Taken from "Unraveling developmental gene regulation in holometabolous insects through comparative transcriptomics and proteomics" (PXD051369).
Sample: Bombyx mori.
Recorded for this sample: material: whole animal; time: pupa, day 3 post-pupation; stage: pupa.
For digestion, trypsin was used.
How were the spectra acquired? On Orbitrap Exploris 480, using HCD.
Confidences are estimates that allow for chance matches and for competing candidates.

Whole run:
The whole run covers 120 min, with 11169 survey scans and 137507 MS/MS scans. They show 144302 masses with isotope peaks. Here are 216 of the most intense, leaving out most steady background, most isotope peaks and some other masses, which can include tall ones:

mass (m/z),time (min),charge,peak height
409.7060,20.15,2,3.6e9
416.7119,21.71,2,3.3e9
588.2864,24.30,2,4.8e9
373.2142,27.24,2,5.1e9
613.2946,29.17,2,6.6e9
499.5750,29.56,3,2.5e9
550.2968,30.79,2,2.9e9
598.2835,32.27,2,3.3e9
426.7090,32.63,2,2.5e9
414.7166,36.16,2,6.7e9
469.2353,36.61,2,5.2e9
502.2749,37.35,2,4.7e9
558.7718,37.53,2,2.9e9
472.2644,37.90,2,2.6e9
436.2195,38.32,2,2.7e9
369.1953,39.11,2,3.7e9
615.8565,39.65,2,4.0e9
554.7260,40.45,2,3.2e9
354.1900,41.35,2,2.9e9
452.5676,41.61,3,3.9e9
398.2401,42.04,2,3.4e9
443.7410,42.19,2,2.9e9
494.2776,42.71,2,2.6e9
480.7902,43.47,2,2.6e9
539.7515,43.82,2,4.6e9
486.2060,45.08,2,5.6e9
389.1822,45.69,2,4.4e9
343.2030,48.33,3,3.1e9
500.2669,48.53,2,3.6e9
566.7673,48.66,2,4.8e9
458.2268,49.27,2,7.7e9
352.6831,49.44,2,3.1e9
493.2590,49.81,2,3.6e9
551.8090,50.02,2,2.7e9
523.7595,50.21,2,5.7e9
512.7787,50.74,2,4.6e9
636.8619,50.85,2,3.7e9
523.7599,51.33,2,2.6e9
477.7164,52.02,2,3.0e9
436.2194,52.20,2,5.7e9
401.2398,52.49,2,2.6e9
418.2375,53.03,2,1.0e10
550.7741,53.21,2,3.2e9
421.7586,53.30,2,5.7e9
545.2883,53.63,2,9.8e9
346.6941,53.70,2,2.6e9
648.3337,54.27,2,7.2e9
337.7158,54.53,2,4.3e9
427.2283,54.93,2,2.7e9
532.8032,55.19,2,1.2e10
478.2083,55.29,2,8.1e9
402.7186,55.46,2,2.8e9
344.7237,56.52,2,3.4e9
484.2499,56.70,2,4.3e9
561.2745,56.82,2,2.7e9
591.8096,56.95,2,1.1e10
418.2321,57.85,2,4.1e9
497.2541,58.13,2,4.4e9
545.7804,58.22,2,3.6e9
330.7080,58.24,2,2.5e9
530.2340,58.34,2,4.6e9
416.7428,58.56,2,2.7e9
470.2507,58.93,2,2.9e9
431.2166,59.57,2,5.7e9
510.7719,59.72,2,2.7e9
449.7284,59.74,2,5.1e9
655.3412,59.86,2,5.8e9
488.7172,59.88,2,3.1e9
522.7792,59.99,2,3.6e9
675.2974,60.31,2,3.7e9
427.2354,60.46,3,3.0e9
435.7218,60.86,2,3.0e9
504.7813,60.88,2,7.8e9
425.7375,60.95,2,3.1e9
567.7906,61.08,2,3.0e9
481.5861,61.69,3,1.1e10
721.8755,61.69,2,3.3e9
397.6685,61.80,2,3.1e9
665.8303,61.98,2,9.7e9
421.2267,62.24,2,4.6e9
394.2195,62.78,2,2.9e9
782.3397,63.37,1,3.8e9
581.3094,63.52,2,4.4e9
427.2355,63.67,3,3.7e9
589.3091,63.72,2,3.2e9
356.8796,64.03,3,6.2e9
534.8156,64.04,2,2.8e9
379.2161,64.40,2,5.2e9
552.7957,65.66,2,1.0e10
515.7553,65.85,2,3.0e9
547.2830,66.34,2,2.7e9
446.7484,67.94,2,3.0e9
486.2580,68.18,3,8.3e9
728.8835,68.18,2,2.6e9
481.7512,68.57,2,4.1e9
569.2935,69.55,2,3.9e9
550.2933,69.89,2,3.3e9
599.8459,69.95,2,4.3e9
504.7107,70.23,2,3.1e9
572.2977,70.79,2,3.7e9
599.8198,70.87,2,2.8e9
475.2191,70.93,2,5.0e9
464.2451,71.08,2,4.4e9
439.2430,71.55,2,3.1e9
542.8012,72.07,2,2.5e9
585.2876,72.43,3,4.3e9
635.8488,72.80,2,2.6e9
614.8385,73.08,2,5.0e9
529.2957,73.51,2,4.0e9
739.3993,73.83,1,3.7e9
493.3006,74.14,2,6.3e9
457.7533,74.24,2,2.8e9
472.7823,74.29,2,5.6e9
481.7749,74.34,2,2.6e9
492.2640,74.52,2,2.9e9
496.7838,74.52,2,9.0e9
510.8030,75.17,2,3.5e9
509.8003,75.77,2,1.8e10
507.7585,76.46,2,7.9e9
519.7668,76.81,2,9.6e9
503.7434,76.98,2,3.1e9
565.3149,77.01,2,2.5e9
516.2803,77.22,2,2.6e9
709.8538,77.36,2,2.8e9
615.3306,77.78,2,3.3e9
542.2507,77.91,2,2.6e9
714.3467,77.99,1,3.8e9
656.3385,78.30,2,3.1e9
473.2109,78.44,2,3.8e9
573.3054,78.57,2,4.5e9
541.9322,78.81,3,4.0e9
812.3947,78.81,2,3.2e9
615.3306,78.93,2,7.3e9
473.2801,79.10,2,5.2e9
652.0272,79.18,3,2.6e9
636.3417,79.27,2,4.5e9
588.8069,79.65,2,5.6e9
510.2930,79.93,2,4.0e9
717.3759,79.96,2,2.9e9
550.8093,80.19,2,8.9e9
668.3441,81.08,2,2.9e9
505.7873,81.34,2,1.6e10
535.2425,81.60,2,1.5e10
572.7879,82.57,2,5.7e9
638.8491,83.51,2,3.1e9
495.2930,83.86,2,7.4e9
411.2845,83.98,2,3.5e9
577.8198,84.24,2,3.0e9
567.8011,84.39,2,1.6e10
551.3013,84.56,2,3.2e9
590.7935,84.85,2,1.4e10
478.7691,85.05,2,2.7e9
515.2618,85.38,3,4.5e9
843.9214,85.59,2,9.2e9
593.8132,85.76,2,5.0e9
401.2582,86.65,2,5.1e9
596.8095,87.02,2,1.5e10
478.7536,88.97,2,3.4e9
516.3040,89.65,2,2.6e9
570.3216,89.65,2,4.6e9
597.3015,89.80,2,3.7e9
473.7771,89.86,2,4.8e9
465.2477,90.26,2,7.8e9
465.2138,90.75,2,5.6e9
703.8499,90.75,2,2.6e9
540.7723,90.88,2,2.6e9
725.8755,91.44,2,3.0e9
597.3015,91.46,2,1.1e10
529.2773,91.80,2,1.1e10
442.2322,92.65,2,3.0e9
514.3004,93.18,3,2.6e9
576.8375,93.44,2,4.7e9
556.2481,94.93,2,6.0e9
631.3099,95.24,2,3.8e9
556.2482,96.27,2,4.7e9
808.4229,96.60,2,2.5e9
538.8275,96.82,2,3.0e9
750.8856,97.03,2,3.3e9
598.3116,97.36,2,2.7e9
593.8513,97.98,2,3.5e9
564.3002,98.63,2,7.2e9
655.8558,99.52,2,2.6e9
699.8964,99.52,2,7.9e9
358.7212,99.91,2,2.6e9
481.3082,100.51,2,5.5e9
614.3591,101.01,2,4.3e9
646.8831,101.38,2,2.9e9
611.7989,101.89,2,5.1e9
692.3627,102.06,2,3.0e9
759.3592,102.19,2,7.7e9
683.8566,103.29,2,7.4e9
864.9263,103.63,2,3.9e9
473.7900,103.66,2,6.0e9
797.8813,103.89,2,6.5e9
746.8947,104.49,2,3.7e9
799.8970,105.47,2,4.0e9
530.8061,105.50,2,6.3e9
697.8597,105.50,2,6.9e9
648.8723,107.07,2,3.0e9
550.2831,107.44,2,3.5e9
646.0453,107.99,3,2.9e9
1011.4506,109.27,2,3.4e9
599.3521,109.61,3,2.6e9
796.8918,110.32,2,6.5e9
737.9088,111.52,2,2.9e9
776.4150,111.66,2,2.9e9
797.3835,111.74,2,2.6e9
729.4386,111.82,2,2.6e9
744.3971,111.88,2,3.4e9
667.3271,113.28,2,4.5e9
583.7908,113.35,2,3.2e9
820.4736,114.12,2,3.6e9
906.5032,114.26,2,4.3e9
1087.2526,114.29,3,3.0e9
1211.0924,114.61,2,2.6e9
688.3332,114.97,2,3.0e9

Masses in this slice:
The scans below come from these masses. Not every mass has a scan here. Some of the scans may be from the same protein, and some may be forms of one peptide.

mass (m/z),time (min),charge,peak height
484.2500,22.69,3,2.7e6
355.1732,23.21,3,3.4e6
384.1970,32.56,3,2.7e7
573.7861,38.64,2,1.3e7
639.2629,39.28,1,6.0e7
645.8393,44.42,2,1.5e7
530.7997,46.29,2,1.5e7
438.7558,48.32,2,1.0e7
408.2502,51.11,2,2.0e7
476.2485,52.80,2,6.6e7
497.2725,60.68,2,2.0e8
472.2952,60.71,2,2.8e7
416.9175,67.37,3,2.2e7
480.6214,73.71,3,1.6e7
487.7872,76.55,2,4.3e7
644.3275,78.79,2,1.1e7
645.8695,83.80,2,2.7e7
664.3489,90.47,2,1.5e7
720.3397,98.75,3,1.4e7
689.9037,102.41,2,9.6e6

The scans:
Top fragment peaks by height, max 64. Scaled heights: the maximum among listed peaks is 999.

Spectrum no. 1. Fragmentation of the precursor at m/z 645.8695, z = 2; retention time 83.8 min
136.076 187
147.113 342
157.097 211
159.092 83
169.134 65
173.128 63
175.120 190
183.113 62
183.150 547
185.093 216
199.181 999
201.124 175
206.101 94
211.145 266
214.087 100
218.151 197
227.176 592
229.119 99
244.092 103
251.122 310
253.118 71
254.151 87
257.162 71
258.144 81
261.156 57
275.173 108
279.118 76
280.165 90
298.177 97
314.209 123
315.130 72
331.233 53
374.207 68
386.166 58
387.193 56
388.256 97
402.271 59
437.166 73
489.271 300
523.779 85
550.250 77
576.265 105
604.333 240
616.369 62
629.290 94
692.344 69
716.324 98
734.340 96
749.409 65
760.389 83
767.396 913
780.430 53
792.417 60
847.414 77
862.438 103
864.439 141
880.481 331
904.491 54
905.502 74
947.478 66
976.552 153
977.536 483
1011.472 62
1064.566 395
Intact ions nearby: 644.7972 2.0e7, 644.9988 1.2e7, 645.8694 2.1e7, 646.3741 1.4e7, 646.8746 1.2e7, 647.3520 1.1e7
Peak annotations: 147.113 y1, 218.151 y2, 331.233 y3, 402.271 y4, 604.333 y6, 767.396 y7, 880.481 y8, 977.536 y9, 489.271 y9^2, 1064.566 y10, 227.176 b2, 314.209 b3, 201.124 y2-NH3, 523.779 y10-H2O^2, 199.181 a2, 157.097 SP-CO internal, 183.150 PI-CO internal, 185.093 SP internal, 211.145 PI internal, 280.165 LSP-H2O internal, 298.177 LSP internal, 374.207 PIY internal, 437.166 YDSA internal, 576.265 PIYDS internal, 136.076 imm Y
Proposed peptide: LLSPIYDSAIAK
Match probability: 0.99

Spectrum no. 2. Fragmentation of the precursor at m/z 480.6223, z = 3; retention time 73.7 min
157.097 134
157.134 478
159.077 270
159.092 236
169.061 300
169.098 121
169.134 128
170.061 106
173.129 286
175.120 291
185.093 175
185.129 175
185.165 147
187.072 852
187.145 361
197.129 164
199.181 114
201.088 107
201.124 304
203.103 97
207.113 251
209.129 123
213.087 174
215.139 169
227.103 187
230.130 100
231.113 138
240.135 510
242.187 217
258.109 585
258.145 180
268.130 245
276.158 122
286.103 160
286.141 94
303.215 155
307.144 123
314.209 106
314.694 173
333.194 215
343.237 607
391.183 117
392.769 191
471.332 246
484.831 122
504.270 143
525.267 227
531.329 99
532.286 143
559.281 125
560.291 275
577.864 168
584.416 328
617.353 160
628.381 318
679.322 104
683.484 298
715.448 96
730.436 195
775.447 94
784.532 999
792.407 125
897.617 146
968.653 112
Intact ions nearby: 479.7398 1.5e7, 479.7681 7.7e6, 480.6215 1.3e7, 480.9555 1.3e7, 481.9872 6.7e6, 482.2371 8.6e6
Peak annotations: 343.237 y3, 471.332 y4, 584.416 y5, 683.484 y6, 784.532 y7, 392.769 y7^2, 897.617 y8, 968.653 y9, 484.831 y9^2, 577.864 y11^2, 187.072 b2, 286.141 b3, 169.061 b2-H2O, 268.130 b3-H2O, 159.077 a2, 258.145 a3, 258.109 GEA internal, 314.209 ITV internal
Proposed peptide: EGVGEAITVLKPVK
Match probability: 0.99

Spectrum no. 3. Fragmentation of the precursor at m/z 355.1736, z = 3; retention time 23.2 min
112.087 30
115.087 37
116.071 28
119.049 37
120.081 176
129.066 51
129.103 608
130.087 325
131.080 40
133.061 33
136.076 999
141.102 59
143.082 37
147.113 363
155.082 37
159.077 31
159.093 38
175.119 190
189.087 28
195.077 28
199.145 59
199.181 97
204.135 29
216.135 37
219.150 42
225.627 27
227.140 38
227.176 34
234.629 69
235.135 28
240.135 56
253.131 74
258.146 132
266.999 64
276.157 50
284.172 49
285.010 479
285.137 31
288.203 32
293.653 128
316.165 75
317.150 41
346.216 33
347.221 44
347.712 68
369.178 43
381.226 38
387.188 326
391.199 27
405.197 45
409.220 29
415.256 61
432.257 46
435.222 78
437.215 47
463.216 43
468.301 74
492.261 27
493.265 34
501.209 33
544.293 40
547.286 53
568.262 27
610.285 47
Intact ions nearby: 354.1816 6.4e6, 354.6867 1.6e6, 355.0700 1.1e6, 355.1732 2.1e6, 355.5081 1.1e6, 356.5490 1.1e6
Peak annotations: nothing assigned
Proposed peptide: unknown

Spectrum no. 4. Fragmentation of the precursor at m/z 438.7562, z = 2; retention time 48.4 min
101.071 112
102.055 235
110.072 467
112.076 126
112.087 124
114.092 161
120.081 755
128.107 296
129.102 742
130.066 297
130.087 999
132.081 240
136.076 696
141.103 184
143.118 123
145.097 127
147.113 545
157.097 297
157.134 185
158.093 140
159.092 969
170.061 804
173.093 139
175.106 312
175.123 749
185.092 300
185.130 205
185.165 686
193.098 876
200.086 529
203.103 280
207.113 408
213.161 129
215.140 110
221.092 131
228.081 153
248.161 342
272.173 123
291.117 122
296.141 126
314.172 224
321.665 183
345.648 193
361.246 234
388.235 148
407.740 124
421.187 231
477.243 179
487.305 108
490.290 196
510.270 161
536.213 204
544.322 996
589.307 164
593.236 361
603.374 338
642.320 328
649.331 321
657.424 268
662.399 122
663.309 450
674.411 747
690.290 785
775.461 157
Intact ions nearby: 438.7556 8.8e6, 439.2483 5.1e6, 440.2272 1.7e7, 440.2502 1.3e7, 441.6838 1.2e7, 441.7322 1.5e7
Peak annotations: 147.113 y1, 248.161 y2, 361.246 y3, 490.290 y4, 603.374 y5, 674.411 y6, 775.461 y7, 388.235 y7^2, 203.103 b2, 129.102 y1-H2O, 130.087 y1-NH3, 185.092 b2-H2O, 175.106 a2, 314.172 ALE internal, 102.055 imm E
Proposed peptide: TTALELTK
Match probability: 0.99
Further peaks fit a co-eluting peptide: WPGDMDR (2+), giving 421.187 y3, 536.213 y4, 593.236 y5, 690.290 y6

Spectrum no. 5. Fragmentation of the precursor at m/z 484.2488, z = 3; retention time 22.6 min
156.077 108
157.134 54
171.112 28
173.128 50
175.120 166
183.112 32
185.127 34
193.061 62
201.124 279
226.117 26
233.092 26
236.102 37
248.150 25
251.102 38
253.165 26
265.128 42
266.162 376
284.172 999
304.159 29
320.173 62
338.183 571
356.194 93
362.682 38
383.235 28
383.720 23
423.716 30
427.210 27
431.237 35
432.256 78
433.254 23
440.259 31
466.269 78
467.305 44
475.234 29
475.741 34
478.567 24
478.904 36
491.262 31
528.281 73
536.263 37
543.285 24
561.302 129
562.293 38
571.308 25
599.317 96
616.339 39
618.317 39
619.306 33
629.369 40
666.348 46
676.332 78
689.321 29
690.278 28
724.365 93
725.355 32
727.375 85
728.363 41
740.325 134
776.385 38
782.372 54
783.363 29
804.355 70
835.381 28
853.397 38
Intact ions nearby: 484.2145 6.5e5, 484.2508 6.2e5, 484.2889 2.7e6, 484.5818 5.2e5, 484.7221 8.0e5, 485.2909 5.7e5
Peak annotations: 175.120 y1, 304.159 y2, 432.256 y3, 561.302 y4, 724.365 y5, 362.682 y5^2, 528.281 b4, 599.317 b5, 727.375 b6, 543.285 y4-H2O, 253.165 b2-NH3
Proposed peptide: LREEAQYEKER
Match probability: 0.99

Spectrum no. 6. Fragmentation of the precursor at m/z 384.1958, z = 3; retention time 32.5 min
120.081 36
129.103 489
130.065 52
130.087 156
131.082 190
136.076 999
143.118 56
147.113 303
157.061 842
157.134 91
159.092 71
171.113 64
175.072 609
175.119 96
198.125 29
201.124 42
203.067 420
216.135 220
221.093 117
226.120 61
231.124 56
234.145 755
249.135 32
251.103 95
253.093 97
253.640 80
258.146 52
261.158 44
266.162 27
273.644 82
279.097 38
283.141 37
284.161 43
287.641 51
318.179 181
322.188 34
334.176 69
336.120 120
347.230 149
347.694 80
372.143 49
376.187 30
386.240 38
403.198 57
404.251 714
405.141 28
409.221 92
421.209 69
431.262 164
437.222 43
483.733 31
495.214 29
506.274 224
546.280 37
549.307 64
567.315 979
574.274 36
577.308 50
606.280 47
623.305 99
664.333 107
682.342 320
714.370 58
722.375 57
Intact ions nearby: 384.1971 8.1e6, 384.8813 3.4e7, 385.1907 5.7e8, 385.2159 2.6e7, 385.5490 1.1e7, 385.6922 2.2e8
Peak annotations: 175.119 y1, 409.221 y3, 506.274 y4, 253.640 y4^2, 577.308 y5, 714.370 y6, 483.733 y8^2, 322.188 b3, 574.274 b5, 287.641 b5^2, 157.134 a2, 546.280 a5, 120.081 imm F
Proposed peptide: ALHDHAPSFR
Match probability: 0.90

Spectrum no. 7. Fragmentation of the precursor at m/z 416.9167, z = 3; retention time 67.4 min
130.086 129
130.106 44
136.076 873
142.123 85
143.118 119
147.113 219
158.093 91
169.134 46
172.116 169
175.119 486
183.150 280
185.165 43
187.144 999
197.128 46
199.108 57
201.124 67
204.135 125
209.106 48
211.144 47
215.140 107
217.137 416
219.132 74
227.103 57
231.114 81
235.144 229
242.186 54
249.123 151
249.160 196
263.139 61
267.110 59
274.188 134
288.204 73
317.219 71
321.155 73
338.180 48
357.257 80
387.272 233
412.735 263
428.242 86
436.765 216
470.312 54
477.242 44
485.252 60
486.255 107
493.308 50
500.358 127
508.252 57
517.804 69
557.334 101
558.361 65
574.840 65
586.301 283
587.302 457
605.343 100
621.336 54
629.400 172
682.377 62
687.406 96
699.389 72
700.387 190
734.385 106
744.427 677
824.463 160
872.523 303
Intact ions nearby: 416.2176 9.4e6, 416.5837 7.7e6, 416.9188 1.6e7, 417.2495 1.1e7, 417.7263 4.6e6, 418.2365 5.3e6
Peak annotations: 147.113 y1, 204.135 y2, 317.219 y3, 558.361 y5, 687.406 y6, 824.463 y7, 412.735 y7^2, 517.804 y9^2, 215.140 b2, 130.086 y1-NH3, 197.128 b2-H2O, 187.144 a2, 477.242 PIHE internal, 508.252 HEIQ internal
Proposed peptide: TIPIHEIQLGK
Match probability: 0.95
Further peaks fit a co-eluting peptide: VYLKDEILVR (3+), giving 175.119 y1, 263.139 b2, 274.188 y2, 387.272 y3, 500.358 y4, 629.400 y5, 744.427 y6, 872.523 y7

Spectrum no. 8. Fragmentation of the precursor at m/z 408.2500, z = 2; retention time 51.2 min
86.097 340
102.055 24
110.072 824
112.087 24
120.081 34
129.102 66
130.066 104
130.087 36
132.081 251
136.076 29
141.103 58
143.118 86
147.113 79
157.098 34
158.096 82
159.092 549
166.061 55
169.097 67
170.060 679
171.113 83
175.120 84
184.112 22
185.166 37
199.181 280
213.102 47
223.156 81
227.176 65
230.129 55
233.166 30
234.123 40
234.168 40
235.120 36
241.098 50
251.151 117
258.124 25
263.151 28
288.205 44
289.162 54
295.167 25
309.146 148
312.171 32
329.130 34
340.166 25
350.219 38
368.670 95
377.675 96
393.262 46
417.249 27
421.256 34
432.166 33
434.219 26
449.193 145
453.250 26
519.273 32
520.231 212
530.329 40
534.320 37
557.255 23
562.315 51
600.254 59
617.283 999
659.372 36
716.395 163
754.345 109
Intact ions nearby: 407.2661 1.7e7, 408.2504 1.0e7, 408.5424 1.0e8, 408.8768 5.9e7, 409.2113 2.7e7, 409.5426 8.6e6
Peak annotations: nothing assigned
Proposed peptide: not identified
Seems to contain ions of: WAVLHPAC[+57.0215]GGR (3+), giving 175.120 y1, 258.124 b2, 289.162 y3, 449.193 y4, 520.231 y5, 617.283 y6, 754.345 y7

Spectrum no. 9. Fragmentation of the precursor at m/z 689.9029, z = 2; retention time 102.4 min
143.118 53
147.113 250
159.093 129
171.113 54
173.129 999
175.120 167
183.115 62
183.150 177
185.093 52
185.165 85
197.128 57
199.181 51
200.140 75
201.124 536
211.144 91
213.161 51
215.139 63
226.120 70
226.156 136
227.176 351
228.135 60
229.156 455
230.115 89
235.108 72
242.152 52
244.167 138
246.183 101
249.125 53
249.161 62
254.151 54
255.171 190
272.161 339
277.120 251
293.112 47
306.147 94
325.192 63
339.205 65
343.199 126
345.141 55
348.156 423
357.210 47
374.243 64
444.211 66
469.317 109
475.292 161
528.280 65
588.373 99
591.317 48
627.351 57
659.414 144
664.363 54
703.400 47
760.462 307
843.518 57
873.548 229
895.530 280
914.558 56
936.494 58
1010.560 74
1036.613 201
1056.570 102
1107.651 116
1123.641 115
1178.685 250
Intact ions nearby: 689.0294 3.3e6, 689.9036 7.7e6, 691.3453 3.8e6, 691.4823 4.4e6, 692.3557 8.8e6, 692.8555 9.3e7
Peak annotations: 147.113 y1, 246.183 y2, 374.243 y3, 475.292 y4, 588.373 y5, 659.414 y6, 760.462 y7, 873.548 y8, 1036.613 y9, 1107.651 y10, 1178.685 y11, 201.124 b2, 272.161 b3, 343.199 b4, 229.156 y2-NH3, 357.210 y3-NH3, 183.115 b2-H2O, 254.151 b3-H2O, 325.192 b4-H2O, 173.129 a2, 244.167 a3, 143.118 VA-CO internal, 171.113 VA internal, 197.128 LT-H2O internal, 200.140 QV-CO internal, 215.139 LT internal, 228.135 QV internal, 230.115 TQ internal, 235.108 AY internal, 242.152 VAA internal, 306.147 AAY internal
Proposed peptide: TVAAYLTALTQVK
Match probability: 0.99

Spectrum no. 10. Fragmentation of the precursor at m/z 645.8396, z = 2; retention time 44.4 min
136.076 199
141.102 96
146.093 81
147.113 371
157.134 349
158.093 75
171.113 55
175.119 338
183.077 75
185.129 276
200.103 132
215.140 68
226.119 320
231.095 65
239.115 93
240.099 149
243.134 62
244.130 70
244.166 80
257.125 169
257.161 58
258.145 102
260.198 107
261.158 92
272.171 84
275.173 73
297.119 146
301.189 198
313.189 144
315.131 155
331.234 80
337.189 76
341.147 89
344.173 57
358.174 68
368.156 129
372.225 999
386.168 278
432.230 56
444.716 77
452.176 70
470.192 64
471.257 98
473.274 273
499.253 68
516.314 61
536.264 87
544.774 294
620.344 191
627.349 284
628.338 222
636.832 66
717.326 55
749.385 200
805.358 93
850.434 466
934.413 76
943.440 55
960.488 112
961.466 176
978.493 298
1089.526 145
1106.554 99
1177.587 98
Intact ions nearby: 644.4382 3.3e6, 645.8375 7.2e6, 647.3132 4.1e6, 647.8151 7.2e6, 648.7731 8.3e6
Peak annotations: 147.113 y1, 275.173 y2, 372.225 y3, 473.274 y4, 620.344 y5, 749.385 y6, 850.434 y7, 978.493 y8, 1106.554 y9, 1177.587 y10, 185.129 b2, 313.189 b3, 257.161 y2-H2O, 258.145 y2-NH3, 960.488 y8-H2O, 961.466 y8-NH3, 1089.526 y9-NH3, 544.774 y9-H2O^2, 157.134 a2, 636.832 precursor-H2O^2, 200.103 AQ internal, 226.119 PQ internal, 257.125 QQ internal, 358.174 QQT internal
Proposed peptide: LAQQTEFTPQK
Match probability: 0.99

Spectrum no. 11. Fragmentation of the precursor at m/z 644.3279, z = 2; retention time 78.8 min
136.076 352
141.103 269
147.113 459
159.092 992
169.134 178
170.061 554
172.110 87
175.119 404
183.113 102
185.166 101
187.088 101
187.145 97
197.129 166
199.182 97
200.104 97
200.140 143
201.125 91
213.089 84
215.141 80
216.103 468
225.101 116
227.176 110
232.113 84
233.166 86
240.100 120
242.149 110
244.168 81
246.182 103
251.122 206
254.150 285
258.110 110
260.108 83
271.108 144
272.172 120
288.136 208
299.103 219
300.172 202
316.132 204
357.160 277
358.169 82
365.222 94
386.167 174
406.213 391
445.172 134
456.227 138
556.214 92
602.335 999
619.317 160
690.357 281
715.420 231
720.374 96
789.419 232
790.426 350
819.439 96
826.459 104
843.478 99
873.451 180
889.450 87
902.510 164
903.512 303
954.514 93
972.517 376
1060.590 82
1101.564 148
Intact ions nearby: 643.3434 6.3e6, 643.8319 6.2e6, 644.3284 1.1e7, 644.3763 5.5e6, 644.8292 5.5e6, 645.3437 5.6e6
Peak annotations: 147.113 y1, 246.182 y2, 406.213 y3, 602.335 y5, 715.420 y6, 843.478 y7, 972.517 y8, 1101.564 y9, 316.132 b2, 445.172 b3, 826.459 y7-NH3, 954.514 y8-H2O, 288.136 a2, 357.160 PVC[+57.0215] internal, 456.227 PVC[+57.0215]V internal, 159.092 imm W
Proposed peptide: WEEQLPVC[+57.0215]VK
Match probability: 0.99

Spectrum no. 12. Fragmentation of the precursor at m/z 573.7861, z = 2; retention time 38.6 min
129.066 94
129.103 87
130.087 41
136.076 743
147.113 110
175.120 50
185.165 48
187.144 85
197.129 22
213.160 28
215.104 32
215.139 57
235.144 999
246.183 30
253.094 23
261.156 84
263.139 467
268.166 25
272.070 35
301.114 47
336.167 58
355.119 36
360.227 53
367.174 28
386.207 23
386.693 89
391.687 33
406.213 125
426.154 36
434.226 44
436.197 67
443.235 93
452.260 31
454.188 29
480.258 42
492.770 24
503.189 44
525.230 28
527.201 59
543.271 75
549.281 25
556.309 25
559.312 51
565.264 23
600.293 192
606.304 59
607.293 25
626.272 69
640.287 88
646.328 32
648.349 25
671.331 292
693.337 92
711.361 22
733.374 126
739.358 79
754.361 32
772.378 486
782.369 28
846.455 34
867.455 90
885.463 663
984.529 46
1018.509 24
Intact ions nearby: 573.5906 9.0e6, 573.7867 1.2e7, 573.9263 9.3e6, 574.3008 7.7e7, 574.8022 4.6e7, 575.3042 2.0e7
Peak annotations: 147.113 y1, 246.183 y2, 559.312 y5, 733.374 y7, 846.455 y8, 1018.509 y10, 129.066 b2, 301.114 b4, 129.103 y1-H2O, 130.087 y1-NH3
Proposed peptide: GAGDISSPESVK
Match probability: 0.90
Further peaks fit a co-eluting peptide: YVLTAGHC[+57.0215]VK (2+), giving 263.139 b2, 406.213 y3, 543.271 y4, 600.293 y5, 671.331 y6, 772.378 y7, 885.463 y8, 984.529 y9

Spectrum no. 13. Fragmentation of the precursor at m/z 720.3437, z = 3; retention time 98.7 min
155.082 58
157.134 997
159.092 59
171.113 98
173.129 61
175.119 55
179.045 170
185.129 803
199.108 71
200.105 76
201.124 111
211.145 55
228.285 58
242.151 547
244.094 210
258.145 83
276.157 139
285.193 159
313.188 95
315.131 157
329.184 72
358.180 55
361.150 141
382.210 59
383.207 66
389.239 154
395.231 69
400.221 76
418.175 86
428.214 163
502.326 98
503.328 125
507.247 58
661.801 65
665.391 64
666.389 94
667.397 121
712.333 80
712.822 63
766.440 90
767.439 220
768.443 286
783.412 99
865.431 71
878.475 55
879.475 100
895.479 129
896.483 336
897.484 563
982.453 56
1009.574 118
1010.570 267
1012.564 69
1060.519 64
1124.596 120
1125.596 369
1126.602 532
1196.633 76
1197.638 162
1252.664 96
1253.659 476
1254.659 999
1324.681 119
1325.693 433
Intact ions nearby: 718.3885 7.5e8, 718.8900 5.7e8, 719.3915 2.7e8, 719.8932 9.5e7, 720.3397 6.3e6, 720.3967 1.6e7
Peak annotations: 175.119 y1, 982.453 y8, 661.801 y11^2, 712.333 y12^2, 199.108 b2, 171.113 a2, 258.145 a3, 159.092 imm W
Proposed peptide: TPSSFTLTGPWFDHTYGSR with an M+2 precursor
Match probability: 0.50
Could also be: none of these 0.50

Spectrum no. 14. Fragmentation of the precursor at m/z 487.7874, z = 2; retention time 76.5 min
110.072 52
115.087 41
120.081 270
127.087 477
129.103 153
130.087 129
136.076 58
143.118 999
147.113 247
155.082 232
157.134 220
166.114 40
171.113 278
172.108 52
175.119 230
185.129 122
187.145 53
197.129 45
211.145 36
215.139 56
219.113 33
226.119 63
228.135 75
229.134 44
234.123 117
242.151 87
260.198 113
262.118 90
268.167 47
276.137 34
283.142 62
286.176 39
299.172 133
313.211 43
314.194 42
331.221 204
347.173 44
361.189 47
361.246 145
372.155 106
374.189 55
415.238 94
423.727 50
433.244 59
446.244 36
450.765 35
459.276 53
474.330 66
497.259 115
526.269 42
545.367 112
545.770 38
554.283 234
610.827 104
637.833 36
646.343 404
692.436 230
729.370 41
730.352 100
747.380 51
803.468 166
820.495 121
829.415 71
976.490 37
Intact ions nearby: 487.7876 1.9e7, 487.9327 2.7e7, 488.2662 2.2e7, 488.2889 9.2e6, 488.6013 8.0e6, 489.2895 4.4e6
Peak annotations: 147.113 y1, 260.198 y2, 361.246 y3, 474.330 y4, 545.367 y5, 692.436 y6, 820.495 y7, 459.276 y8^2, 155.082 b2, 283.142 b3, 129.103 y1-H2O, 130.087 y1-NH3, 803.468 y7-NH3, 450.765 y8-NH3^2, 127.087 a2, 268.167 AIT-H2O internal, 286.176 AIT internal, 347.173 QFA internal, 433.244 FAIT internal, 120.081 imm F
Proposed peptide: GPQFAITIK
Match probability: 0.99

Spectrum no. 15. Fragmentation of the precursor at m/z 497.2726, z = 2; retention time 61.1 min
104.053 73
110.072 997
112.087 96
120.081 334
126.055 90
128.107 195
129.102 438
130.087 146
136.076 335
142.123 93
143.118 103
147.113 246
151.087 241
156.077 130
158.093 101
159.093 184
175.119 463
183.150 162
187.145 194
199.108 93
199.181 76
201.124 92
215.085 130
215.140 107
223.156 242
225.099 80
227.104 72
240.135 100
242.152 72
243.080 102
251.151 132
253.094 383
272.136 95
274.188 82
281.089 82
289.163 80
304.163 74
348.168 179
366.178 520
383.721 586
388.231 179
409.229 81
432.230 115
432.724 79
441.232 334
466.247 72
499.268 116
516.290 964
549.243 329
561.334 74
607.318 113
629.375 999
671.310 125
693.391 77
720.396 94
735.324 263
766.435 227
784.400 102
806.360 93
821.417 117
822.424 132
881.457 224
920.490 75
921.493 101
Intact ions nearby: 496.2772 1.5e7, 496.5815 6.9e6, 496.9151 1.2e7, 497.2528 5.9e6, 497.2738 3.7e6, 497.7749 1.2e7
Peak annotations: nothing assigned
Proposed peptide: unidentified

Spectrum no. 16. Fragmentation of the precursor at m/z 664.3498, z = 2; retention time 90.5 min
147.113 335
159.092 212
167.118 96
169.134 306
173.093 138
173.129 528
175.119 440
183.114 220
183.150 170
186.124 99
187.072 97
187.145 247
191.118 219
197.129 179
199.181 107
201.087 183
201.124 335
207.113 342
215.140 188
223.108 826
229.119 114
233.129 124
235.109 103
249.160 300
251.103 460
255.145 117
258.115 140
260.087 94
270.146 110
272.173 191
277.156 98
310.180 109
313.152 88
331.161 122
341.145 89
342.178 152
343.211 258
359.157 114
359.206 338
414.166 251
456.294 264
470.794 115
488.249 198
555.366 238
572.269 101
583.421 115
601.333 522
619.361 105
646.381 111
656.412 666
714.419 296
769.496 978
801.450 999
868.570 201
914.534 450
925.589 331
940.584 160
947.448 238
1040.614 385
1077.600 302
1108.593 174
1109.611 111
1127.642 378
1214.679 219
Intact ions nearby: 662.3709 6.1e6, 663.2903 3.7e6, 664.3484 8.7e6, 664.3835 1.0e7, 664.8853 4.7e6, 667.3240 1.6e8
Peak annotations: 175.119 y1, 359.206 y3, 488.249 y4, 601.333 y5, 714.419 y6, 801.450 y7, 914.534 y8, 1077.600 y9, 251.103 b2, 414.166 b3, 342.178 y3-NH3, 223.108 a2
Proposed peptide: SYYLSIIEPSR
Match probability: 0.98
Further peaks fit a co-eluting peptide: LSSDGVLTVIAPR (2+), giving 201.124 b2, 272.173 y2, 343.211 y3, 456.294 y4, 555.366 y5, 656.412 y6, 769.496 y7, 868.570 y8, 925.589 y9, 1040.614 y10, 1127.642 y11, 1214.679 y12

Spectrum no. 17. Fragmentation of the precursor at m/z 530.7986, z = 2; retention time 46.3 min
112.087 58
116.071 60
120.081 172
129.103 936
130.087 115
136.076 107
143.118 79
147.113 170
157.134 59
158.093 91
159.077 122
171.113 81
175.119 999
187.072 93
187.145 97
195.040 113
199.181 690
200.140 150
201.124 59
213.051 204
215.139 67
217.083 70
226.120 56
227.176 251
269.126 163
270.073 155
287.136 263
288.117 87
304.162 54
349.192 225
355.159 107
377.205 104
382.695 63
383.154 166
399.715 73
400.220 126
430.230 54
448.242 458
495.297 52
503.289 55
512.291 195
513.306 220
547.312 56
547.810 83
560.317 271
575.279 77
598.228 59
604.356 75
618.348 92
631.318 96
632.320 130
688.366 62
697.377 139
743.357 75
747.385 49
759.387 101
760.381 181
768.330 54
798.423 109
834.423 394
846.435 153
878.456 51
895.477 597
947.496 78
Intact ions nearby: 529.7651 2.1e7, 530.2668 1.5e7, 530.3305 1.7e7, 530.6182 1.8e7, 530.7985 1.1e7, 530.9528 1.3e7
Peak annotations: 147.113 y1, 377.205 y3, 448.242 y4, 547.312 y5, 618.348 y6, 747.385 y7, 834.423 y8, 227.176 b2, 129.103 y1-H2O, 130.087 y1-NH3, 430.230 y4-H2O, 199.181 a2
Proposed peptide: LISEAVATEK
Match probability: 0.99

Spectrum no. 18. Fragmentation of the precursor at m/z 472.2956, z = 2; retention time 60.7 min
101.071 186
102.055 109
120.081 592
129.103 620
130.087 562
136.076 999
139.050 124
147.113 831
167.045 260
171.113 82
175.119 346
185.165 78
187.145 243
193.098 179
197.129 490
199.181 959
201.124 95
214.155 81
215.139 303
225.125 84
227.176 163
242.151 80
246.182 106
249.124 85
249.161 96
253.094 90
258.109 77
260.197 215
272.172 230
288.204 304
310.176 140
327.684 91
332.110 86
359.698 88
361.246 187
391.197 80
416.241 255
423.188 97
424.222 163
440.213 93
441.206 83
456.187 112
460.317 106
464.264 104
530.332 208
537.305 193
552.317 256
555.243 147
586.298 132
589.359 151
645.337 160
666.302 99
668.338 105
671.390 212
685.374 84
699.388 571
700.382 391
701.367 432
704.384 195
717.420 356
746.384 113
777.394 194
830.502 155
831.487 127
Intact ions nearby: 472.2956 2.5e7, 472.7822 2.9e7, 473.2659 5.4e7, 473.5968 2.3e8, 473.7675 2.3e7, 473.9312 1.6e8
Peak annotations: 147.113 y1, 260.197 y2, 361.246 y3, 460.317 y4, 589.359 y5, 717.420 y6, 830.502 y7, 227.176 b2, 129.103 y1-H2O, 130.087 y1-NH3, 199.181 a2, 101.071 imm Q, 102.055 imm E
Proposed peptide: LLQEVTIK
Match probability: 0.99

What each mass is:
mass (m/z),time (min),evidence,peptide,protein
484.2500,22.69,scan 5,LREEAQYEKER,RNA polymerase II-associated protein 3 (A0A8R2R2J7)
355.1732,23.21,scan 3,unknown,-
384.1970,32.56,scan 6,ALHDHAPSFR,RNA polymerase II-associated protein 3 (A0A8R2R2J7)
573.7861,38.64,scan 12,GAGDISSPESVK,RNA polymerase II-associated protein 3 (A0A8R2R2J7)
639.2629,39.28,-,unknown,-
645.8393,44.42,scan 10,LAQQTEFTPQK,FRSA
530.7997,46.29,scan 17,LISEAVATEK,RNA polymerase II-associated protein 3 (A0A8R2R2J7)
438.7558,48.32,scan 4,TTALELTK,Mitochondrial glutamate carrier 2 (A0A8R1WN47)
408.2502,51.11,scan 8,unknown,-
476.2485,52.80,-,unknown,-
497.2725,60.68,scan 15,unknown,-
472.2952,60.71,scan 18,LLQEVTIK,FRSA
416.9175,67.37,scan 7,TIPIHEIQLGK,RNA polymerase II-associated protein 3 (A0A8R2R2J7)
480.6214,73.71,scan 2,EGVGEAITVLKPVK,RNA polymerase II-associated protein 3 (A0A8R2R2J7)
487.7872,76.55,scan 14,GPQFAITIK,FRSA
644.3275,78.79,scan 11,WEEQLPVC[+57.0215]VK,SCR-C
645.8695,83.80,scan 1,LLSPIYDSAIAK,SCR-C
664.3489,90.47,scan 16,SYYLSIIEPSR,RNA polymerase II-associated protein 3 (A0A8R2R2J7)
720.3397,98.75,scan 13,TPSSFTLTGPWFDHTYGSR with an M+2 precursor (uncertain),"SCR-C, if the peptide is right"
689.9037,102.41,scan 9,TVAAYLTALTQVK,RNA polymerase II-associated protein 3 (A0A8R2R2J7)

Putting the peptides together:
- Scans 1 and 11: 2 peptides of Scavenger receptor type C (SCR-C, B5BSX6). These scans cover residues 67-76 and 208-219 of its 621 residues. Scan 13 may belong here too.
- Scans 2, 5, 6, 7, 9, 12, 16 and 17: 8 peptides of RNA polymerase II-associated protein 3 (693089, A0A8R2R2J7). These scans cover residues 113-123, 283-296, 309-319, 356-377, 406-416, 436-445 and 448-460 of its 504 residues.
- Scans 10, 14 and 18: 3 peptides of phenylalanine--tRNA ligase (FRSA, E0D4V6). These scans cover residues 158-165, 172-180 and 333-343 of its 491 residues.